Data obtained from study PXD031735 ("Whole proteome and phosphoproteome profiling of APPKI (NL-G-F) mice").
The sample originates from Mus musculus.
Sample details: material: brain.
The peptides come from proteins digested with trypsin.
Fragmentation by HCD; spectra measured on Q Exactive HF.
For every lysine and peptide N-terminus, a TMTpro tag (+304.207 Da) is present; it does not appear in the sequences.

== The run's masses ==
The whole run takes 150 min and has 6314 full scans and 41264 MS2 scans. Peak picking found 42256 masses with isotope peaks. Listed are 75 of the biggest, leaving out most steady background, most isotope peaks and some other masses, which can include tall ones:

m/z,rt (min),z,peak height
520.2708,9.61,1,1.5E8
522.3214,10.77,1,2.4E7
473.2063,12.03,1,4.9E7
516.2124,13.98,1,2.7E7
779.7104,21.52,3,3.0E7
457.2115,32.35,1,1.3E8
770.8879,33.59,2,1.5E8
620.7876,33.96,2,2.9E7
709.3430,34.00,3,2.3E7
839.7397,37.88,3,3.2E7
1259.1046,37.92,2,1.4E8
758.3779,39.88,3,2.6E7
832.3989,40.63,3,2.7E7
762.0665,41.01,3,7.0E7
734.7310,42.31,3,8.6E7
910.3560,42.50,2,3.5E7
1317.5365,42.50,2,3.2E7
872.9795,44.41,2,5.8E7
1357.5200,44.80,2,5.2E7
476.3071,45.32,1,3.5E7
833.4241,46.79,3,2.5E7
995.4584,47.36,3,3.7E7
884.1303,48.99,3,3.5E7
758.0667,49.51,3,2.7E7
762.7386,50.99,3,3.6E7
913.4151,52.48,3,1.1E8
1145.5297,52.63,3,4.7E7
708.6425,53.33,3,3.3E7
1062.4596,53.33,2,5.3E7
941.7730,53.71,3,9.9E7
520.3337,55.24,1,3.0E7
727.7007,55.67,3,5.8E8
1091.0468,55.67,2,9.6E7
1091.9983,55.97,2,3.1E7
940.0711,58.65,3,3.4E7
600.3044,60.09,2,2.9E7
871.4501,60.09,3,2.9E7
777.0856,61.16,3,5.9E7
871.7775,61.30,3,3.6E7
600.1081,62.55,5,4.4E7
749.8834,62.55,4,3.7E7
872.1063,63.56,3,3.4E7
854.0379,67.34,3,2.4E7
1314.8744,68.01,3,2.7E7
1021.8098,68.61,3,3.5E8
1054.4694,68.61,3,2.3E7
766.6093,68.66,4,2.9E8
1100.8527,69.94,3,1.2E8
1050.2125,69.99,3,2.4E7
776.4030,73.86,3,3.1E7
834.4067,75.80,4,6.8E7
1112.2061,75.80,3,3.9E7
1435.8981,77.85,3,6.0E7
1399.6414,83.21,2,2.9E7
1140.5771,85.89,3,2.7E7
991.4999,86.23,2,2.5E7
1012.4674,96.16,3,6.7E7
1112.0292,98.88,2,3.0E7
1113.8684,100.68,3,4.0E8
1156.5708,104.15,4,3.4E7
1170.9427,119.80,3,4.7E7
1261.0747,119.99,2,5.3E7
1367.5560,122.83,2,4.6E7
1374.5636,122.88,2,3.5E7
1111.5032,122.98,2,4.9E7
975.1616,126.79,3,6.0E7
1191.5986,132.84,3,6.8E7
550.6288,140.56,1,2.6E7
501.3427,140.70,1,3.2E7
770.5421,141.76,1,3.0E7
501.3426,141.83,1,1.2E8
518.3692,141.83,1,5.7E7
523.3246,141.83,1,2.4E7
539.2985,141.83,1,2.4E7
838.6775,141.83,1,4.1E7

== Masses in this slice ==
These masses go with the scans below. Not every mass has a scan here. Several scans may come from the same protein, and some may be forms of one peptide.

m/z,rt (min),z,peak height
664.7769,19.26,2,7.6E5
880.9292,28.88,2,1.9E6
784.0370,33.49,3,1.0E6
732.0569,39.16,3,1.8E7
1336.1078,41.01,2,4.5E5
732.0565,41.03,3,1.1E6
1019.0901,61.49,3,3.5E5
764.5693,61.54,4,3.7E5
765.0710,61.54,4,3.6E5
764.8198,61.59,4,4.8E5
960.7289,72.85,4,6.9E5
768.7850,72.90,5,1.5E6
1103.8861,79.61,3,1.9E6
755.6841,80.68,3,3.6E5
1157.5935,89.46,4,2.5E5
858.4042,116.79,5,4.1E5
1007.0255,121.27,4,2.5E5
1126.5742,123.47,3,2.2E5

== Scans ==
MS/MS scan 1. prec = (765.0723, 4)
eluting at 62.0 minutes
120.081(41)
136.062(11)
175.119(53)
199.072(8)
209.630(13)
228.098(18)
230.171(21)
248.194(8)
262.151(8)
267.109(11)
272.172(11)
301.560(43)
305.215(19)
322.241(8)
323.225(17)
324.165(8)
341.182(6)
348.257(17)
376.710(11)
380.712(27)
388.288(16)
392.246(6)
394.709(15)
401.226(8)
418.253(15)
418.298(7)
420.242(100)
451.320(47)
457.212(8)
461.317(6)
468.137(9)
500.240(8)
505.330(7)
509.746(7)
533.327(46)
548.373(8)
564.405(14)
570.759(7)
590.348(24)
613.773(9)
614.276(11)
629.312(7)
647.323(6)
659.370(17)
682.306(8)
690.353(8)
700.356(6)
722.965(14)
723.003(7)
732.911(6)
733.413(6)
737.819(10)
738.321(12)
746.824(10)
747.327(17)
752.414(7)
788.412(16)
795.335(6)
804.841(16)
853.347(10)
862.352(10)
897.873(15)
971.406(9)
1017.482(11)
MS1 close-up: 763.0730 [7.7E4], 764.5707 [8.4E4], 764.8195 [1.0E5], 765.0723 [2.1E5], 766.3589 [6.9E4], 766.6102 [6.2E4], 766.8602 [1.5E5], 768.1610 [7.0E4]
Peak assignments:
175.119: y1 +R
418.253: y3 +SR
209.630: y3^2+
647.323: y5 +ND
324.165: y5^2+
613.773: y10^2+
682.306: y11^2+ +H
746.824: y12^2+ +E
420.242: b1 +D
533.327: b2 +I
590.348: b3 +G
401.226: y3-NH3
629.312: y5-H2O
737.819: y12-H2O^2+
795.335: y13-H2O^2+
853.347: y14-NH3^2+
659.370: b4-H3PO4
788.412: b5-H3PO4
1017.482: b7-H3PO4
392.246: a1
505.330: a2
267.109: int EH
120.081: immonium F
305.215: cleaved tag
614.276: y10^2+ isotope
738.321: y12-H2O^2+ isotope
747.327: y12^2+ isotope
Best match: DIGS[Phospho]ENDFADDEHSTFEDNDSRR at M+2, firm
From: Sodium channel protein type 2 subunit alpha (Scn2a, B1AWN6)

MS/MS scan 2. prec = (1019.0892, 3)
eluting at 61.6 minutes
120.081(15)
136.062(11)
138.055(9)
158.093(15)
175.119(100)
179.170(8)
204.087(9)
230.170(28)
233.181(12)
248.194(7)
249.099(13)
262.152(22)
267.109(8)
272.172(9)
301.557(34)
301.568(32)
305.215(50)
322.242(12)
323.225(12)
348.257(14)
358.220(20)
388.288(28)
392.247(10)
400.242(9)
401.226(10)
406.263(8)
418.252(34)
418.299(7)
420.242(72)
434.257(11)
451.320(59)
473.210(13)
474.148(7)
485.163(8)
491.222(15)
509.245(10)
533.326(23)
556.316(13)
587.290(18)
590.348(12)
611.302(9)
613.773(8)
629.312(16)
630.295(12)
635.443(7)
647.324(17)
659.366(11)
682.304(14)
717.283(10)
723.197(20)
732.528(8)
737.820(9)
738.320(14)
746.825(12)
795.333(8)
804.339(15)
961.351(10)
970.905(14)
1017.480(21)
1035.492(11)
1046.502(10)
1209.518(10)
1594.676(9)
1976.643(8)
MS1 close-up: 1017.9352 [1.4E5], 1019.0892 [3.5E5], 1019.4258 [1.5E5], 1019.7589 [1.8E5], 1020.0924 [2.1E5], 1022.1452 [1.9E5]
Peak assignments:
175.119: y1 +R
418.252: y3 +SR
647.324: y5 +ND
613.773: y10^2+
682.304: y11^2+ +H
746.825: y12^2+ +E
804.339: y13^2+ +D
970.905: y16^2+ +FAD
420.242: b1 +D
533.326: b2 +I
590.348: b3 +G
158.093: y1-NH3
400.242: y3-H2O
401.226: y3-NH3
629.312: y5-H2O
630.295: y5-NH3
1209.518: y10-NH3
737.820: y12-H2O^2+
795.333: y13-H2O^2+
659.366: b4-H3PO4
1017.480: b7-H3PO4
1594.676: b12-H3PO4
392.247: a1
249.099: int EH-H2O
267.109: int EH
473.210: int NDSR
474.148: int EDND
120.081: immonium F
305.215: cleaved tag
738.320: y12-H2O^2+ isotope
Best match: DIGS[Phospho]ENDFADDEHSTFEDNDSRR, firm
From: Sodium channel protein type 2 subunit alpha (Scn2a, B1AWN6)

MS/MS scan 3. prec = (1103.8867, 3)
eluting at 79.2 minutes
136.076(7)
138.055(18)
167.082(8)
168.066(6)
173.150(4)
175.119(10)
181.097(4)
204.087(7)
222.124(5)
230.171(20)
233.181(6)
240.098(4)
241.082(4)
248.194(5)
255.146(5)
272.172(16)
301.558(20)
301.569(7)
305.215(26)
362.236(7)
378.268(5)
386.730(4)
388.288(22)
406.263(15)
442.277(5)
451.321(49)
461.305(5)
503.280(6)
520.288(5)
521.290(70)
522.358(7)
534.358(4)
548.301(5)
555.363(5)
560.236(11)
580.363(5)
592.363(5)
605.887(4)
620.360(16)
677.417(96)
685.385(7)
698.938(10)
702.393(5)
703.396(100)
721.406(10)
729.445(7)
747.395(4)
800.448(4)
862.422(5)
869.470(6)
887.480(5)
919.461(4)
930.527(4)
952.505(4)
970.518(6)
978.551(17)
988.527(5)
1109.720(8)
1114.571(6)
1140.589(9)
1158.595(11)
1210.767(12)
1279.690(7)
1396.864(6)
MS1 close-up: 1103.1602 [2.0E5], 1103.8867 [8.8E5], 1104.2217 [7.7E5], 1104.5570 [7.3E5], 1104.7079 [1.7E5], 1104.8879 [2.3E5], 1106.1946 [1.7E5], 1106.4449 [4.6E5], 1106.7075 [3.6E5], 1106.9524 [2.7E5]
Peak assignments:
451.321: y1 +K
580.363: y2 +E
677.417: y3 +P
1109.720: y4 +K
555.363: y4^2+
1210.767: y5 +T
605.887: y5^2+
1396.864: y7 +SV
698.938: y7^2+
978.551: y12^2+
406.263: b1 +T
521.290: b2 +D
620.360: b3 +V
721.406: b4 +T
503.280: b2-H2O
703.396: b4-H2O
800.448: b5-H2O
887.480: b6-H3PO4
988.527: b7-H3PO4
378.268: a1
592.363: a3
534.358: int TK
560.236: int PPSYD
136.076: immonium Y
305.215: cleaved tag
Best match: TDVTPS[Phospho]TTS[Phospho]PPSYDSVTKPEK, tentative; alternatively TDVTPST[Phospho]TS[Phospho]PPSYDSVTKPEK, speculative; alternatively TDVT[Phospho]PSTTS[Phospho]PPSYDSVTKPEK, speculative; alternatively TDVTPSTT[Phospho]S[Phospho]PPSYDSVTKPEK, speculative
These differ only in where the modification sits.
From: Sodium channel protein type 2 subunit alpha (Scn2a, B1AWN6)

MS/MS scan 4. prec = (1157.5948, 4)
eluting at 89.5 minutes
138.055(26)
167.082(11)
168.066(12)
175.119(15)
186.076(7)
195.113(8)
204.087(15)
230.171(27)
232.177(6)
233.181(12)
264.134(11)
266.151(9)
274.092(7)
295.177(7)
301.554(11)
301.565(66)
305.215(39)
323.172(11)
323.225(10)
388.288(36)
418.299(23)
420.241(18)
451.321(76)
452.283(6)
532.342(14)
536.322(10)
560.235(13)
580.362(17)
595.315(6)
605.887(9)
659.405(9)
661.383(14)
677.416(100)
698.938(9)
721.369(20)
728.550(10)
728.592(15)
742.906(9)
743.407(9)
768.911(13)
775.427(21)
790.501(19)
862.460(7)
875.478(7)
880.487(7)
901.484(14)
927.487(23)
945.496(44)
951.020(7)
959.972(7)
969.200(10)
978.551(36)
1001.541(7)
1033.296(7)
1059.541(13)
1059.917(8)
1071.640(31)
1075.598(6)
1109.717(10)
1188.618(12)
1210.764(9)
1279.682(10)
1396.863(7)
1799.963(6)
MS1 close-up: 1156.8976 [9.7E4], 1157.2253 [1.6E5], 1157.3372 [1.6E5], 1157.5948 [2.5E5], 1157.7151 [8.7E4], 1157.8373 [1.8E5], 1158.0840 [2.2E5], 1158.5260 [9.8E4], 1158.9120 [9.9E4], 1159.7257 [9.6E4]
Peak assignments:
451.321: y1 +K
580.362: y2 +E
677.416: y3 +P
1109.717: y4 +K
1210.764: y5 +T
605.887: y5^2+
1396.863: y7 +SV
698.938: y7^2+
978.551: y12^2+
418.299: b1 +L
532.342: b2 +N
661.383: b3 +E
775.427: b4 +N
862.460: b5 +S
1059.541: b13^2+
659.405: y3-H2O
945.496: b6-H3PO4
560.235: int PPSYD
875.478: int PEKTD
305.215: cleaved tag
Best match: LNENST[Phospho]PEKTDVTPSTTS[Phospho]PPSYDSVTKPEK at M+1, tentative; alternatively LNENST[Phospho]PEKTDVT[Phospho]PSTTSPPSYDSVTKPEK at M+1, speculative; alternatively LNENST[Phospho]PEKTDVTPS[Phospho]TTSPPSYDSVTKPEK at M+1, speculative; alternatively LNENSTPEKTDVT[Phospho]PSTTS[Phospho]PPSYDSVTKPEK at M+1, speculative
These differ only in where the modification sits.
From: Sodium channel protein type 2 subunit alpha (Scn2a, B1AWN6), if the peptide is right

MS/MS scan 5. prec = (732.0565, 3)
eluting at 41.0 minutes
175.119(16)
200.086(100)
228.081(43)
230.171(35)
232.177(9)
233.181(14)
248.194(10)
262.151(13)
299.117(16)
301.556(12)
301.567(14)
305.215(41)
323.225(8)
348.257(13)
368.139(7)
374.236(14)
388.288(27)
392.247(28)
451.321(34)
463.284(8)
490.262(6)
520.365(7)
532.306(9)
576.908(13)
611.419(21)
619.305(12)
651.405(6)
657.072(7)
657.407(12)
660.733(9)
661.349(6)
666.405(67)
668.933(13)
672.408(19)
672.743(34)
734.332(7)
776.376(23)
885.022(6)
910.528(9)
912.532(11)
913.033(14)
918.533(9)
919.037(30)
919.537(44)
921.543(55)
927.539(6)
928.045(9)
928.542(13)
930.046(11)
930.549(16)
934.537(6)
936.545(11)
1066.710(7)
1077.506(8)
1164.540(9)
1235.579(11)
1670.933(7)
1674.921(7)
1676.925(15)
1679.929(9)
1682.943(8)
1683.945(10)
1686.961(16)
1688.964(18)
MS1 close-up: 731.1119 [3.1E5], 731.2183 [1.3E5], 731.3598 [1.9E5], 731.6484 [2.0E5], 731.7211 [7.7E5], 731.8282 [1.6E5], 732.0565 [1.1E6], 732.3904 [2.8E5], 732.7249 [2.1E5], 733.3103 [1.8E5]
Peak assignments:
451.321: y1 +K
520.365: y3^2+ +RK
576.908: y4^2+ +I
392.247: b1 +S
463.284: b2 +A
611.419: y5-H3PO4^2+
651.405: y5-H2O^2+
668.933: y6-H3PO4^2+
532.306: b3-H3PO4
661.349: b4-H3PO4
776.376: b5-H3PO4
305.215: cleaved tag
Best match: SAS[Phospho]EDS[Phospho]IRKK at M+1, firm
From: Sodium channel protein type 2 subunit alpha (Scn2a, B1AWN6)

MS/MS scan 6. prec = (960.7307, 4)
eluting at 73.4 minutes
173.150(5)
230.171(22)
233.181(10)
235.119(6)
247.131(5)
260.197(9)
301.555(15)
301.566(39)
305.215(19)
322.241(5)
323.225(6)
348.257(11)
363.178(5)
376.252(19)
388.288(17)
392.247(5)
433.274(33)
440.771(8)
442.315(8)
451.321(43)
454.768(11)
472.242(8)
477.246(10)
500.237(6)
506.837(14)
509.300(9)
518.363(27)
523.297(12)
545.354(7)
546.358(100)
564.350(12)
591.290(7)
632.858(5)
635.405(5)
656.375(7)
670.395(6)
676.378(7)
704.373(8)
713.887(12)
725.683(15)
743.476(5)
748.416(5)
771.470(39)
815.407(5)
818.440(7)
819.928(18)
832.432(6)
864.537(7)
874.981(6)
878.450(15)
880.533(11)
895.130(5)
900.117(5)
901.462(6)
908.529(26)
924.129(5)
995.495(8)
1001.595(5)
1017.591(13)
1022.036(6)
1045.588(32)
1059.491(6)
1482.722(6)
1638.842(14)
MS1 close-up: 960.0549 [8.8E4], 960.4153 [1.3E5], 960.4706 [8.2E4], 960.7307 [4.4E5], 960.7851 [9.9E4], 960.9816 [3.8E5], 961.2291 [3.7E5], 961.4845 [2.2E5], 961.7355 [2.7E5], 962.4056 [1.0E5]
Peak assignments:
451.321: y1 +K
442.315: y2^2+ +K
506.837: y3^2+ +E
564.350: y4^2+ +D
376.252: b1 +A
433.274: b2 +G
546.358: b3 +I
771.470: b5 +PQ
908.529: b6 +H
454.768: b6^2+
1045.588: b7 +H
523.297: b7^2+
656.375: y6-H3PO4^2+
713.887: y7-H3PO4^2+
1638.842: y9-H3PO4
819.928: y9-H3PO4^2+
901.462: y10-H3PO4^2+
1022.036: y12-H3PO4^2+
348.257: a1
518.363: a3
743.476: a5
880.533: a6
1017.591: a7
235.119: int HP
363.178: int PQH
500.237: int PQHH
305.215: cleaved tag
Best match: AGIPQHHPPM[Oxidation]AQNLQYPDDS[Phospho]DDEKK, firm
From: Nectin-1 (Nectin1, Q9JKF6)

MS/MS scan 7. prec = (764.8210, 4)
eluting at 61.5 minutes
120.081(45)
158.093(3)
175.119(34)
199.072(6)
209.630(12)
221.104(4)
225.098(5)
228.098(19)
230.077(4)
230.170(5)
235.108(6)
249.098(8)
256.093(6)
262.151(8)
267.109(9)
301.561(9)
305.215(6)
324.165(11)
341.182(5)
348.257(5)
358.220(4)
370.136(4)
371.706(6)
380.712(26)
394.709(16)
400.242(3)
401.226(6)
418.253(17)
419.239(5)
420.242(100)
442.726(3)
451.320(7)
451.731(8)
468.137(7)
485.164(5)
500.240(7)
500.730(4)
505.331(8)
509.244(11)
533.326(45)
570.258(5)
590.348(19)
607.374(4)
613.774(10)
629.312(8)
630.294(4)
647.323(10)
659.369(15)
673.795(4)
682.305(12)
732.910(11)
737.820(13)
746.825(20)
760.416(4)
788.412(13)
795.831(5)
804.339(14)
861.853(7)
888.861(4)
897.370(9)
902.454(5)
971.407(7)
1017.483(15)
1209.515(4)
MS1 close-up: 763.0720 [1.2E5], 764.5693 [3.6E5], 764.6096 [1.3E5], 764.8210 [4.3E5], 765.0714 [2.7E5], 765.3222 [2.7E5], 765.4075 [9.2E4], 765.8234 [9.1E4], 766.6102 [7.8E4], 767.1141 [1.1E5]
Peak assignments:
175.119: y1 +R
418.253: y3 +SR
209.630: y3^2+
647.323: y5 +ND
324.165: y5^2+
570.258: y9^2+
613.774: y10^2+ +S
682.305: y11^2+ +H
746.825: y12^2+ +E
804.339: y13^2+ +D
861.853: y14^2+ +D
897.370: y15^2+ +A
420.242: b1 +D
533.326: b2 +I
590.348: b3 +G
158.093: y1-NH3
400.242: y3-H2O
401.226: y3-NH3
629.312: y5-H2O
630.294: y5-NH3
1209.515: y10-NH3
673.795: y11-NH3^2+
737.820: y12-H2O^2+
795.831: y13-NH3^2+
888.861: y15-NH3^2+
659.369: b4-H3PO4
788.412: b5-H3PO4
902.454: b6-H3PO4
1017.483: b7-H3PO4
505.331: a2
225.098: int HS
230.077: int ND
249.098: int EH-H2O
267.109: int EH
120.081: immonium F
305.215: cleaved tag
Best match: DIGS[Phospho]ENDFADDEHSTFEDNDSRR at M+1, firm
From: Sodium channel protein type 2 subunit alpha (Scn2a, B1AWN6)

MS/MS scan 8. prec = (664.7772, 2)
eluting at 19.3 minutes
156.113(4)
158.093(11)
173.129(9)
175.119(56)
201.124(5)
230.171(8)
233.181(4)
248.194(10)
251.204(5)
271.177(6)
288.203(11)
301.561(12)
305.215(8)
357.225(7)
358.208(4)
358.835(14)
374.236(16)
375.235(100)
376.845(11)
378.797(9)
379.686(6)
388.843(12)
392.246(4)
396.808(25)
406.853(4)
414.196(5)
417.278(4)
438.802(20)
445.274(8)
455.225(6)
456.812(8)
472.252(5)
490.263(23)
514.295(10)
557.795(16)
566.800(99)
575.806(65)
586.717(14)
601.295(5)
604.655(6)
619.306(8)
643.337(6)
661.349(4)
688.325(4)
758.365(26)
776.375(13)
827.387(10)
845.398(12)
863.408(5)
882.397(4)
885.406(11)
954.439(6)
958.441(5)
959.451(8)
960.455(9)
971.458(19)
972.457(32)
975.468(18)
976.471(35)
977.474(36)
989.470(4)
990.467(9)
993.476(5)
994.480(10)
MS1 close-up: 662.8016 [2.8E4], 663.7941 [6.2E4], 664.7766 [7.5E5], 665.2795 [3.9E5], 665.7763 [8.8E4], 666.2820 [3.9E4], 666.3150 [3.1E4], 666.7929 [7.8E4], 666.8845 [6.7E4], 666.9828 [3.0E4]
Peak assignments:
175.119: y1 +R
288.203: y2 +I
375.235: y3 +S
490.263: y4 +D
619.306: y5 +E
158.093: y1-NH3
271.177: y2-NH3
357.225: y3-H2O
358.208: y3-NH3
472.252: y4-H2O
601.295: y5-H2O
688.325: y6-H3PO4
445.274: b2-H3PO4
305.215: cleaved tag
Best match: S[Phospho]AS[Phospho]EDSIR, fair; alternatively S[Phospho]ASEDS[Phospho]IR, speculative
These differ only in where the modification sits.
From: Sodium channel protein type 2 subunit alpha (Scn2a, B1AWN6)

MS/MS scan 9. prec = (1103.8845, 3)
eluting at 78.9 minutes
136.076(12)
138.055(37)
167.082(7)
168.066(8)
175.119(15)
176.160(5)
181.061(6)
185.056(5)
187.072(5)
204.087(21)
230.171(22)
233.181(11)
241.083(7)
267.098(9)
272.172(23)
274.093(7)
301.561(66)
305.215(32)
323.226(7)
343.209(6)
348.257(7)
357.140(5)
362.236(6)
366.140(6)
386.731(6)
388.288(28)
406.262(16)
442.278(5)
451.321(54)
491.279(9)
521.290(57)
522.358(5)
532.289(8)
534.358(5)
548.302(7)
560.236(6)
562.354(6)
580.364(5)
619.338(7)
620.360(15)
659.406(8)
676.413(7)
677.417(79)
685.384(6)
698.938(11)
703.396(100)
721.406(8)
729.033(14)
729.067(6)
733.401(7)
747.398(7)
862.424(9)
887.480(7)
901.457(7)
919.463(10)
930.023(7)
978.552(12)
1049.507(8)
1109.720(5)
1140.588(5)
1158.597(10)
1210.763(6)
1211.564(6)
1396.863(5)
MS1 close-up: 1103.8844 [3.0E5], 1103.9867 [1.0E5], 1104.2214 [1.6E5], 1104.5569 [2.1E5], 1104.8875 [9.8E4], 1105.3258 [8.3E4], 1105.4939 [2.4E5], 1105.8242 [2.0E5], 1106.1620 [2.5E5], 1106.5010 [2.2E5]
Peak assignments:
451.321: y1 +K
580.364: y2 +E
677.417: y3 +P
1109.720: y4 +K
1210.763: y5 +T
1396.863: y7 +SV
698.938: y7^2+
930.023: y11^2+
978.552: y12^2+ +P
406.262: b1 +T
521.290: b2 +D
620.360: b3 +V
721.406: b4 +T
562.354: y2-H2O
659.406: y3-H2O
703.396: b4-H2O
887.480: b6-H3PO4
534.358: int TK
560.236: int PPSYD
136.076: immonium Y
305.215: cleaved tag
Best match: TDVTPS[Phospho]TTS[Phospho]PPSYDSVTKPEK, tentative; alternatively TDVT[Phospho]PSTTS[Phospho]PPSYDSVTKPEK, speculative; alternatively TDVTPST[Phospho]TS[Phospho]PPSYDSVTKPEK, speculative; alternatively TDVTPSTT[Phospho]S[Phospho]PPSYDSVTKPEK, speculative
These differ only in where the modification sits.
From: Sodium channel protein type 2 subunit alpha (Scn2a, B1AWN6), if the peptide is right

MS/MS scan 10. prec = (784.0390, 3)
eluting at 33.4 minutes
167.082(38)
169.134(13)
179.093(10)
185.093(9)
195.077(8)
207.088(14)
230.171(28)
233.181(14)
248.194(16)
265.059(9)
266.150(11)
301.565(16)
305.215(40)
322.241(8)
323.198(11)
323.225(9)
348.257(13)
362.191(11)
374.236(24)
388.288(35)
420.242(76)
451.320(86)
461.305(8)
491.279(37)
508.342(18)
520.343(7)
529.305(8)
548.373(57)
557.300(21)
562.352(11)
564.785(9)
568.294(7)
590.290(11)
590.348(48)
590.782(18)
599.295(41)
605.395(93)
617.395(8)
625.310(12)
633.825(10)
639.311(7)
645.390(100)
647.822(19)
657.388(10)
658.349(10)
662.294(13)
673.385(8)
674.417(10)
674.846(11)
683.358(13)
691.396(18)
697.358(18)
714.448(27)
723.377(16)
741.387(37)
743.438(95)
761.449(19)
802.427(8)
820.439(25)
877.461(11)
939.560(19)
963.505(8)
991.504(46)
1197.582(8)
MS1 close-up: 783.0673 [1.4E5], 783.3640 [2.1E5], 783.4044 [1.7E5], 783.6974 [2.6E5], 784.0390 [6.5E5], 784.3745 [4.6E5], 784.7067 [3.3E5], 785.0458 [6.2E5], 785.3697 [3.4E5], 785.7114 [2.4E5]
Peak assignments:
451.320: y1 +K
508.342: y2 +G
605.395: y3 +P
420.242: b1 +D
491.279: b2 +A
590.348: b3 +V
691.396: b4 +T
820.439: b5 +E
877.461: b6 +G
991.504: b7 +N
564.785: b8^2+ +H
674.417: y4-H3PO4
761.449: y5-H3PO4
673.385: b4-H2O
802.427: b5-H2O
1197.582: b9-H3PO4
599.295: b9-H3PO4^2+
647.822: b10-H3PO4^2+
697.358: b11-H3PO4^2+
562.352: a3
963.505: a7
265.059: int S[Phospho]P
305.215: cleaved tag
Best match: DAVTEGNHS[Phospho]PVSS[Phospho]PGK, good; alternatively DAVTEGNHS[Phospho]PVS[Phospho]SPGK, speculative
These differ only in where the modification sits.
From: A-kinase anchor protein SPHKAP (Sphkap, Q6NSW3)

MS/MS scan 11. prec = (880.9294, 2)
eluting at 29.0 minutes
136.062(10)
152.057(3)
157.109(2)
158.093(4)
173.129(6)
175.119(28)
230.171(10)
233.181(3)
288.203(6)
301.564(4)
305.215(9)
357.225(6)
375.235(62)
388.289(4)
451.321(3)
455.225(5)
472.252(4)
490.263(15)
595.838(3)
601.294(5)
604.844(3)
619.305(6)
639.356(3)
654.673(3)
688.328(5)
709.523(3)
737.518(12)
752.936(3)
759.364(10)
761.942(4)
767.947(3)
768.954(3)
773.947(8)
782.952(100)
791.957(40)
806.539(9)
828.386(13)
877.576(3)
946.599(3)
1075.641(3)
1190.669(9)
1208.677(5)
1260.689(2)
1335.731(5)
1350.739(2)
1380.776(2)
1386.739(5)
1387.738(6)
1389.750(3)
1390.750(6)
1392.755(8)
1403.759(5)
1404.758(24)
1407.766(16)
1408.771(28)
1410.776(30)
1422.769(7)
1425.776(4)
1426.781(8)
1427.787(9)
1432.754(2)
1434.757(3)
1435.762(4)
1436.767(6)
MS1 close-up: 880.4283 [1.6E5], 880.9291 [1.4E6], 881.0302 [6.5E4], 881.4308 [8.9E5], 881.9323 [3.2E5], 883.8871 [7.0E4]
Peak assignments:
175.119: y1 +R
288.203: y2 +I
375.235: y3 +S
490.263: y4 +D
619.305: y5 +E
737.518: b1 +K
157.109: y1-H2O
158.093: y1-NH3
357.225: y3-H2O
472.252: y4-H2O
601.294: y5-H2O
688.328: y6-H3PO4
759.364: y7-H3PO4
806.539: b2-H3PO4
877.576: b3-H3PO4
709.523: a1
305.215: cleaved tag
Best match: KS[Phospho]AS[Phospho]EDSIR, tentative; alternatively KS[Phospho]ASEDS[Phospho]IR, tentative
These differ only in where the modification sits.
From: Sodium channel protein type 2 subunit alpha (Scn2a, B1AWN6)

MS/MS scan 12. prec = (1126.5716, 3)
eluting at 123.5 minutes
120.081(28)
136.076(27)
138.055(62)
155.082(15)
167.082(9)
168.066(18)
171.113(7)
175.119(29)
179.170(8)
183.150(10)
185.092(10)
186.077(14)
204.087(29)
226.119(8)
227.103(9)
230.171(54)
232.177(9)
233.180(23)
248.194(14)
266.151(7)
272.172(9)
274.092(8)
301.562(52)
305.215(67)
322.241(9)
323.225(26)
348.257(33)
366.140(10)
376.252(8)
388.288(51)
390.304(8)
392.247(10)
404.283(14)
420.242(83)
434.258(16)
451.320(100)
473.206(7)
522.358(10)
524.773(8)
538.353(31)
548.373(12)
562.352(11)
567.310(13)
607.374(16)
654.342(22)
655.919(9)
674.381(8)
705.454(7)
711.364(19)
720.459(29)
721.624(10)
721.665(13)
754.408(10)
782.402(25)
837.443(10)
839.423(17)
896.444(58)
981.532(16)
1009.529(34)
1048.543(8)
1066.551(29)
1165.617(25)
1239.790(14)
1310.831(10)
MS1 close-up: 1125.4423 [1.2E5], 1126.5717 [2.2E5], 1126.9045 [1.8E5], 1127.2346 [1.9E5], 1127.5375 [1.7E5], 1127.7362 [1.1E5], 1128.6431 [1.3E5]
Peak assignments:
451.320: y1 +K
538.353: y2 +S
420.242: b1 +D
567.310: b2 +F
654.342: b3 +S
711.364: b4 +G
782.402: b5 +A
839.423: b6 +G
896.444: b7 +G
1009.529: b8 +I
1066.551: b9 +G
1165.617: b10 +V
607.374: y3-H3PO4
720.459: y4-H3PO4
1239.790: y6-H3PO4
1310.831: y7-H3PO4
655.919: y7-H3PO4^2+
705.454: y8-H3PO4^2+
1048.543: b9-H2O
392.247: a1
754.408: a5
981.532: a8
171.113: int GI
120.081: immonium F
305.215: cleaved tag
Best match: DFSGAGGIGVFSESSS[Phospho]VASKLS[Phospho]SK at M+1, speculative; alternatively DFSGAGGIGVFSES[Phospho]SSVASKLS[Phospho]SK at M+1, speculative; alternatively DFSGAGGIGVFS[Phospho]ESSSVASKLS[Phospho]SK at M+1, speculative; alternatively DFSGAGGIGVFSESS[Phospho]SVASKLS[Phospho]SK at M+1, speculative
These differ only in where the modification sits.
From: Sodium channel protein type 2 subunit alpha (Scn2a, B1AWN6)

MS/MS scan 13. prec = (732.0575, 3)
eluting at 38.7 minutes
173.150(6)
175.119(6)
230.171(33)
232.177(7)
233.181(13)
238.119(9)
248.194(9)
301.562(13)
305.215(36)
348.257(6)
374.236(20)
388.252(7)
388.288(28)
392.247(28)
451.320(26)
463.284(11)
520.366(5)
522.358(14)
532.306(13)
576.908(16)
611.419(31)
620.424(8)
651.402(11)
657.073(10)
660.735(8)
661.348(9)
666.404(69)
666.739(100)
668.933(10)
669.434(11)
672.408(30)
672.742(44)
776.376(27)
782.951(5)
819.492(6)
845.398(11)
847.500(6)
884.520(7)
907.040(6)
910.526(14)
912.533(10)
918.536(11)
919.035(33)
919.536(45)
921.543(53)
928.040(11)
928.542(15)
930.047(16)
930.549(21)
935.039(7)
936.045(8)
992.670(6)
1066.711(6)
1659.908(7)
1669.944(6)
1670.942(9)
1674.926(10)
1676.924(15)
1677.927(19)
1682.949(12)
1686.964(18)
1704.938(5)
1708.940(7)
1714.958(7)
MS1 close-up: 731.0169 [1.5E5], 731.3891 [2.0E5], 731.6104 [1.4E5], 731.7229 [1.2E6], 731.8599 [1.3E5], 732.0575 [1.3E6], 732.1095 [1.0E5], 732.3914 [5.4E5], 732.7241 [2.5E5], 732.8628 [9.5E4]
Peak assignments:
451.320: y1 +K
520.366: y3^2+ +RK
576.908: y4^2+ +I
392.247: b1 +S
463.284: b2 +A
611.419: y5-H3PO4^2+
651.402: y5-H2O^2+
668.933: y6-H3PO4^2+
532.306: b3-H3PO4
661.348: b4-H3PO4
776.376: b5-H3PO4
305.215: cleaved tag
669.434: y6-H3PO4^2+ isotope
Best match: SAS[Phospho]EDS[Phospho]IRKK at M+1, firm
From: Sodium channel protein type 2 subunit alpha (Scn2a, B1AWN6)

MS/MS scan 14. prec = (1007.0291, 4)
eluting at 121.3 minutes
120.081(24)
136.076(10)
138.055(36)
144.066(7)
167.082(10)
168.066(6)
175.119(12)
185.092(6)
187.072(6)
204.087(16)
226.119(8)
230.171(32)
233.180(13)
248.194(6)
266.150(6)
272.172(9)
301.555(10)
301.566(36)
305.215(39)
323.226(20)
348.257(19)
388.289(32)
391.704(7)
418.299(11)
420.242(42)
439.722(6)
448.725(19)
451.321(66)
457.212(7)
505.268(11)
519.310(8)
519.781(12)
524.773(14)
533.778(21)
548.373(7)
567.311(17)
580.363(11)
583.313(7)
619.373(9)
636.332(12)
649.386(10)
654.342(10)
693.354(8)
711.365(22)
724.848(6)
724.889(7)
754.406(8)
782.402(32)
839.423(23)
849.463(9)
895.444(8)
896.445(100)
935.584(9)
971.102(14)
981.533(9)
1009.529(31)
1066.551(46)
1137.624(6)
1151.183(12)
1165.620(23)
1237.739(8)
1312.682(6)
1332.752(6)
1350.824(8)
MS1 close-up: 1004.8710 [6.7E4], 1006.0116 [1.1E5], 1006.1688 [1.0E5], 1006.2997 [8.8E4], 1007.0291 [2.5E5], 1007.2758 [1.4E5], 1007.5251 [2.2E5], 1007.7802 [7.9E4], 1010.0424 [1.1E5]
Peak assignments:
451.321: y1 +K
580.363: y2 +E
420.242: b1 +D
567.311: b2 +F
654.342: b3 +S
711.365: b4 +G
782.402: b5 +A
839.423: b6 +G
896.445: b7 +G
1009.529: b8 +I
1066.551: b9 +G
1165.620: b10 +V
1312.682: b11 +F
649.386: y3-H3PO4
981.533: y8-NH3^2+
636.332: b3-H2O
693.354: b4-H2O
754.406: a5
1137.624: a10
120.081: immonium F
305.215: cleaved tag
Best match: DFSGAGGIGVFSESSSVASKLS[Phospho]SKS[Phospho]EK, speculative; alternatively DFSGAGGIGVFSESSSVAS[Phospho]KLSSKS[Phospho]EK, speculative; alternatively DFSGAGGIGVFSESSSVASKLSS[Phospho]KS[Phospho]EK, speculative; alternatively DFSGAGGIGVFSESSS[Phospho]VASKLSSKS[Phospho]EK, speculative
These differ only in where the modification sits.
From: Sodium channel protein type 2 subunit alpha (Scn2a, B1AWN6), if the peptide is right

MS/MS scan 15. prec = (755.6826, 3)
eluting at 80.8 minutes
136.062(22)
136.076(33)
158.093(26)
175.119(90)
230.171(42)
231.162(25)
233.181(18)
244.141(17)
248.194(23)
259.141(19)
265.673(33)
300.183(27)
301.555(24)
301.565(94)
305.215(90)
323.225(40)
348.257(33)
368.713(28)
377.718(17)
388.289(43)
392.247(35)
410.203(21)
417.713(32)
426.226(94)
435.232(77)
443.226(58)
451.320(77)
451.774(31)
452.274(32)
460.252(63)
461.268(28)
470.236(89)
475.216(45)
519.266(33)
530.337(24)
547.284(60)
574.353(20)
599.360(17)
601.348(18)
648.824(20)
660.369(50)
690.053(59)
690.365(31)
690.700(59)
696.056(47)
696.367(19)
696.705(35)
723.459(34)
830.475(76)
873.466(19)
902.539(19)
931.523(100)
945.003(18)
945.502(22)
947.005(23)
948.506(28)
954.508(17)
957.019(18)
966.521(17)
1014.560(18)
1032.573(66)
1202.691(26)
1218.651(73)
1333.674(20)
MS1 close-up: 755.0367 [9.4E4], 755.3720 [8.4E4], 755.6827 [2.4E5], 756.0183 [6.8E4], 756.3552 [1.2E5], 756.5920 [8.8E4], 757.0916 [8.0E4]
Peak assignments:
175.119: y1 +R
460.252: y4 +PST
547.284: y5 +S
660.369: y6 +L
830.475: y8 +GL
931.523: y9 +T
1032.573: y10 +T
1218.651: y11 +W
1333.674: y12 +D
231.162: b1^2+ +R
158.093: y1-NH3
259.141: y2-NH3
443.226: y4-NH3
1014.560: y10-H2O
530.337: b2-H3PO4
265.673: b2-H3PO4^2+
475.216: b5-H3PO4^2+
305.215: cleaved tag
Best match: RS[Phospho]S[Phospho]HDWTTGLLSPSTR, firm
From: A-kinase anchor protein SPHKAP (Sphkap, Q6NSW3)

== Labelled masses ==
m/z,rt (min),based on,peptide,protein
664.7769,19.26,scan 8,S[Phospho]AS[Phospho]EDSIR (site uncertain),Scn2a
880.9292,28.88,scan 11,KS[Phospho]AS[Phospho]EDSIR (site uncertain),Scn2a
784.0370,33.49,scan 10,DAVTEGNHS[Phospho]PVSS[Phospho]PGK (site uncertain),Sphkap
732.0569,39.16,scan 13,SAS[Phospho]EDS[Phospho]IRKK at M+1,Scn2a
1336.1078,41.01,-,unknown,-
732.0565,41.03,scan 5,SAS[Phospho]EDS[Phospho]IRKK at M+1,Scn2a
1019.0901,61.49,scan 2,DIGS[Phospho]ENDFADDEHSTFEDNDSRR,Scn2a
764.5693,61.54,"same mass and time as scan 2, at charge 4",DIGS[Phospho]ENDFADDEHSTFEDNDSRR,Scn2a
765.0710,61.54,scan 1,DIGS[Phospho]ENDFADDEHSTFEDNDSRR at M+2,Scn2a
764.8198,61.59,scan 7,DIGS[Phospho]ENDFADDEHSTFEDNDSRR at M+1,Scn2a
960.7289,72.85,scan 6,AGIPQHHPPM[Oxidation]AQNLQYPDDS[Phospho]DDEKK,Nectin1
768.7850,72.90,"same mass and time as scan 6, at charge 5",AGIPQHHPPM[Oxidation]AQNLQYPDDS[Phospho]DDEKK,Nectin1
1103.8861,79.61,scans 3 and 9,TDVTPS[Phospho]TTS[Phospho]PPSYDSVTKPEK (site uncertain),Scn2a
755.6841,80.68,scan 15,RS[Phospho]S[Phospho]HDWTTGLLSPSTR,Sphkap
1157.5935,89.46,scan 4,LNENST[Phospho]PEKTDVTPSTTS[Phospho]PPSYDSVTKPEK at M+1 (only a guess),"Scn2a, if the peptide is right"
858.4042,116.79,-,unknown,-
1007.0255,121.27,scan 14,DFSGAGGIGVFSESSSVASKLS[Phospho]SKS[Phospho]EK (only a guess),"Scn2a, if the peptide is right"
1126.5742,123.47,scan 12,DFSGAGGIGVFSESSS[Phospho]VASKLS[Phospho]SK at M+1 (site uncertain),Scn2a

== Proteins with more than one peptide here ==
- Scans 1, 2, 3, 5, 7, 8, 11, 12 and 13: 6 peptides of Sodium channel protein type 2 subunit alpha (Scn2a, B1AWN6). These scans cover residues 473-496, 525-535, 586-608 and 1964-1984 of its 2006 residues. Scans 4, 9 and 14 may belong here too.
- Scans 10 and 15: 2 peptides of A-kinase anchor protein SPHKAP (Sphkap, Q6NSW3). These scans cover residues 1199-1214 and 1361-1376 of its 1687 residues.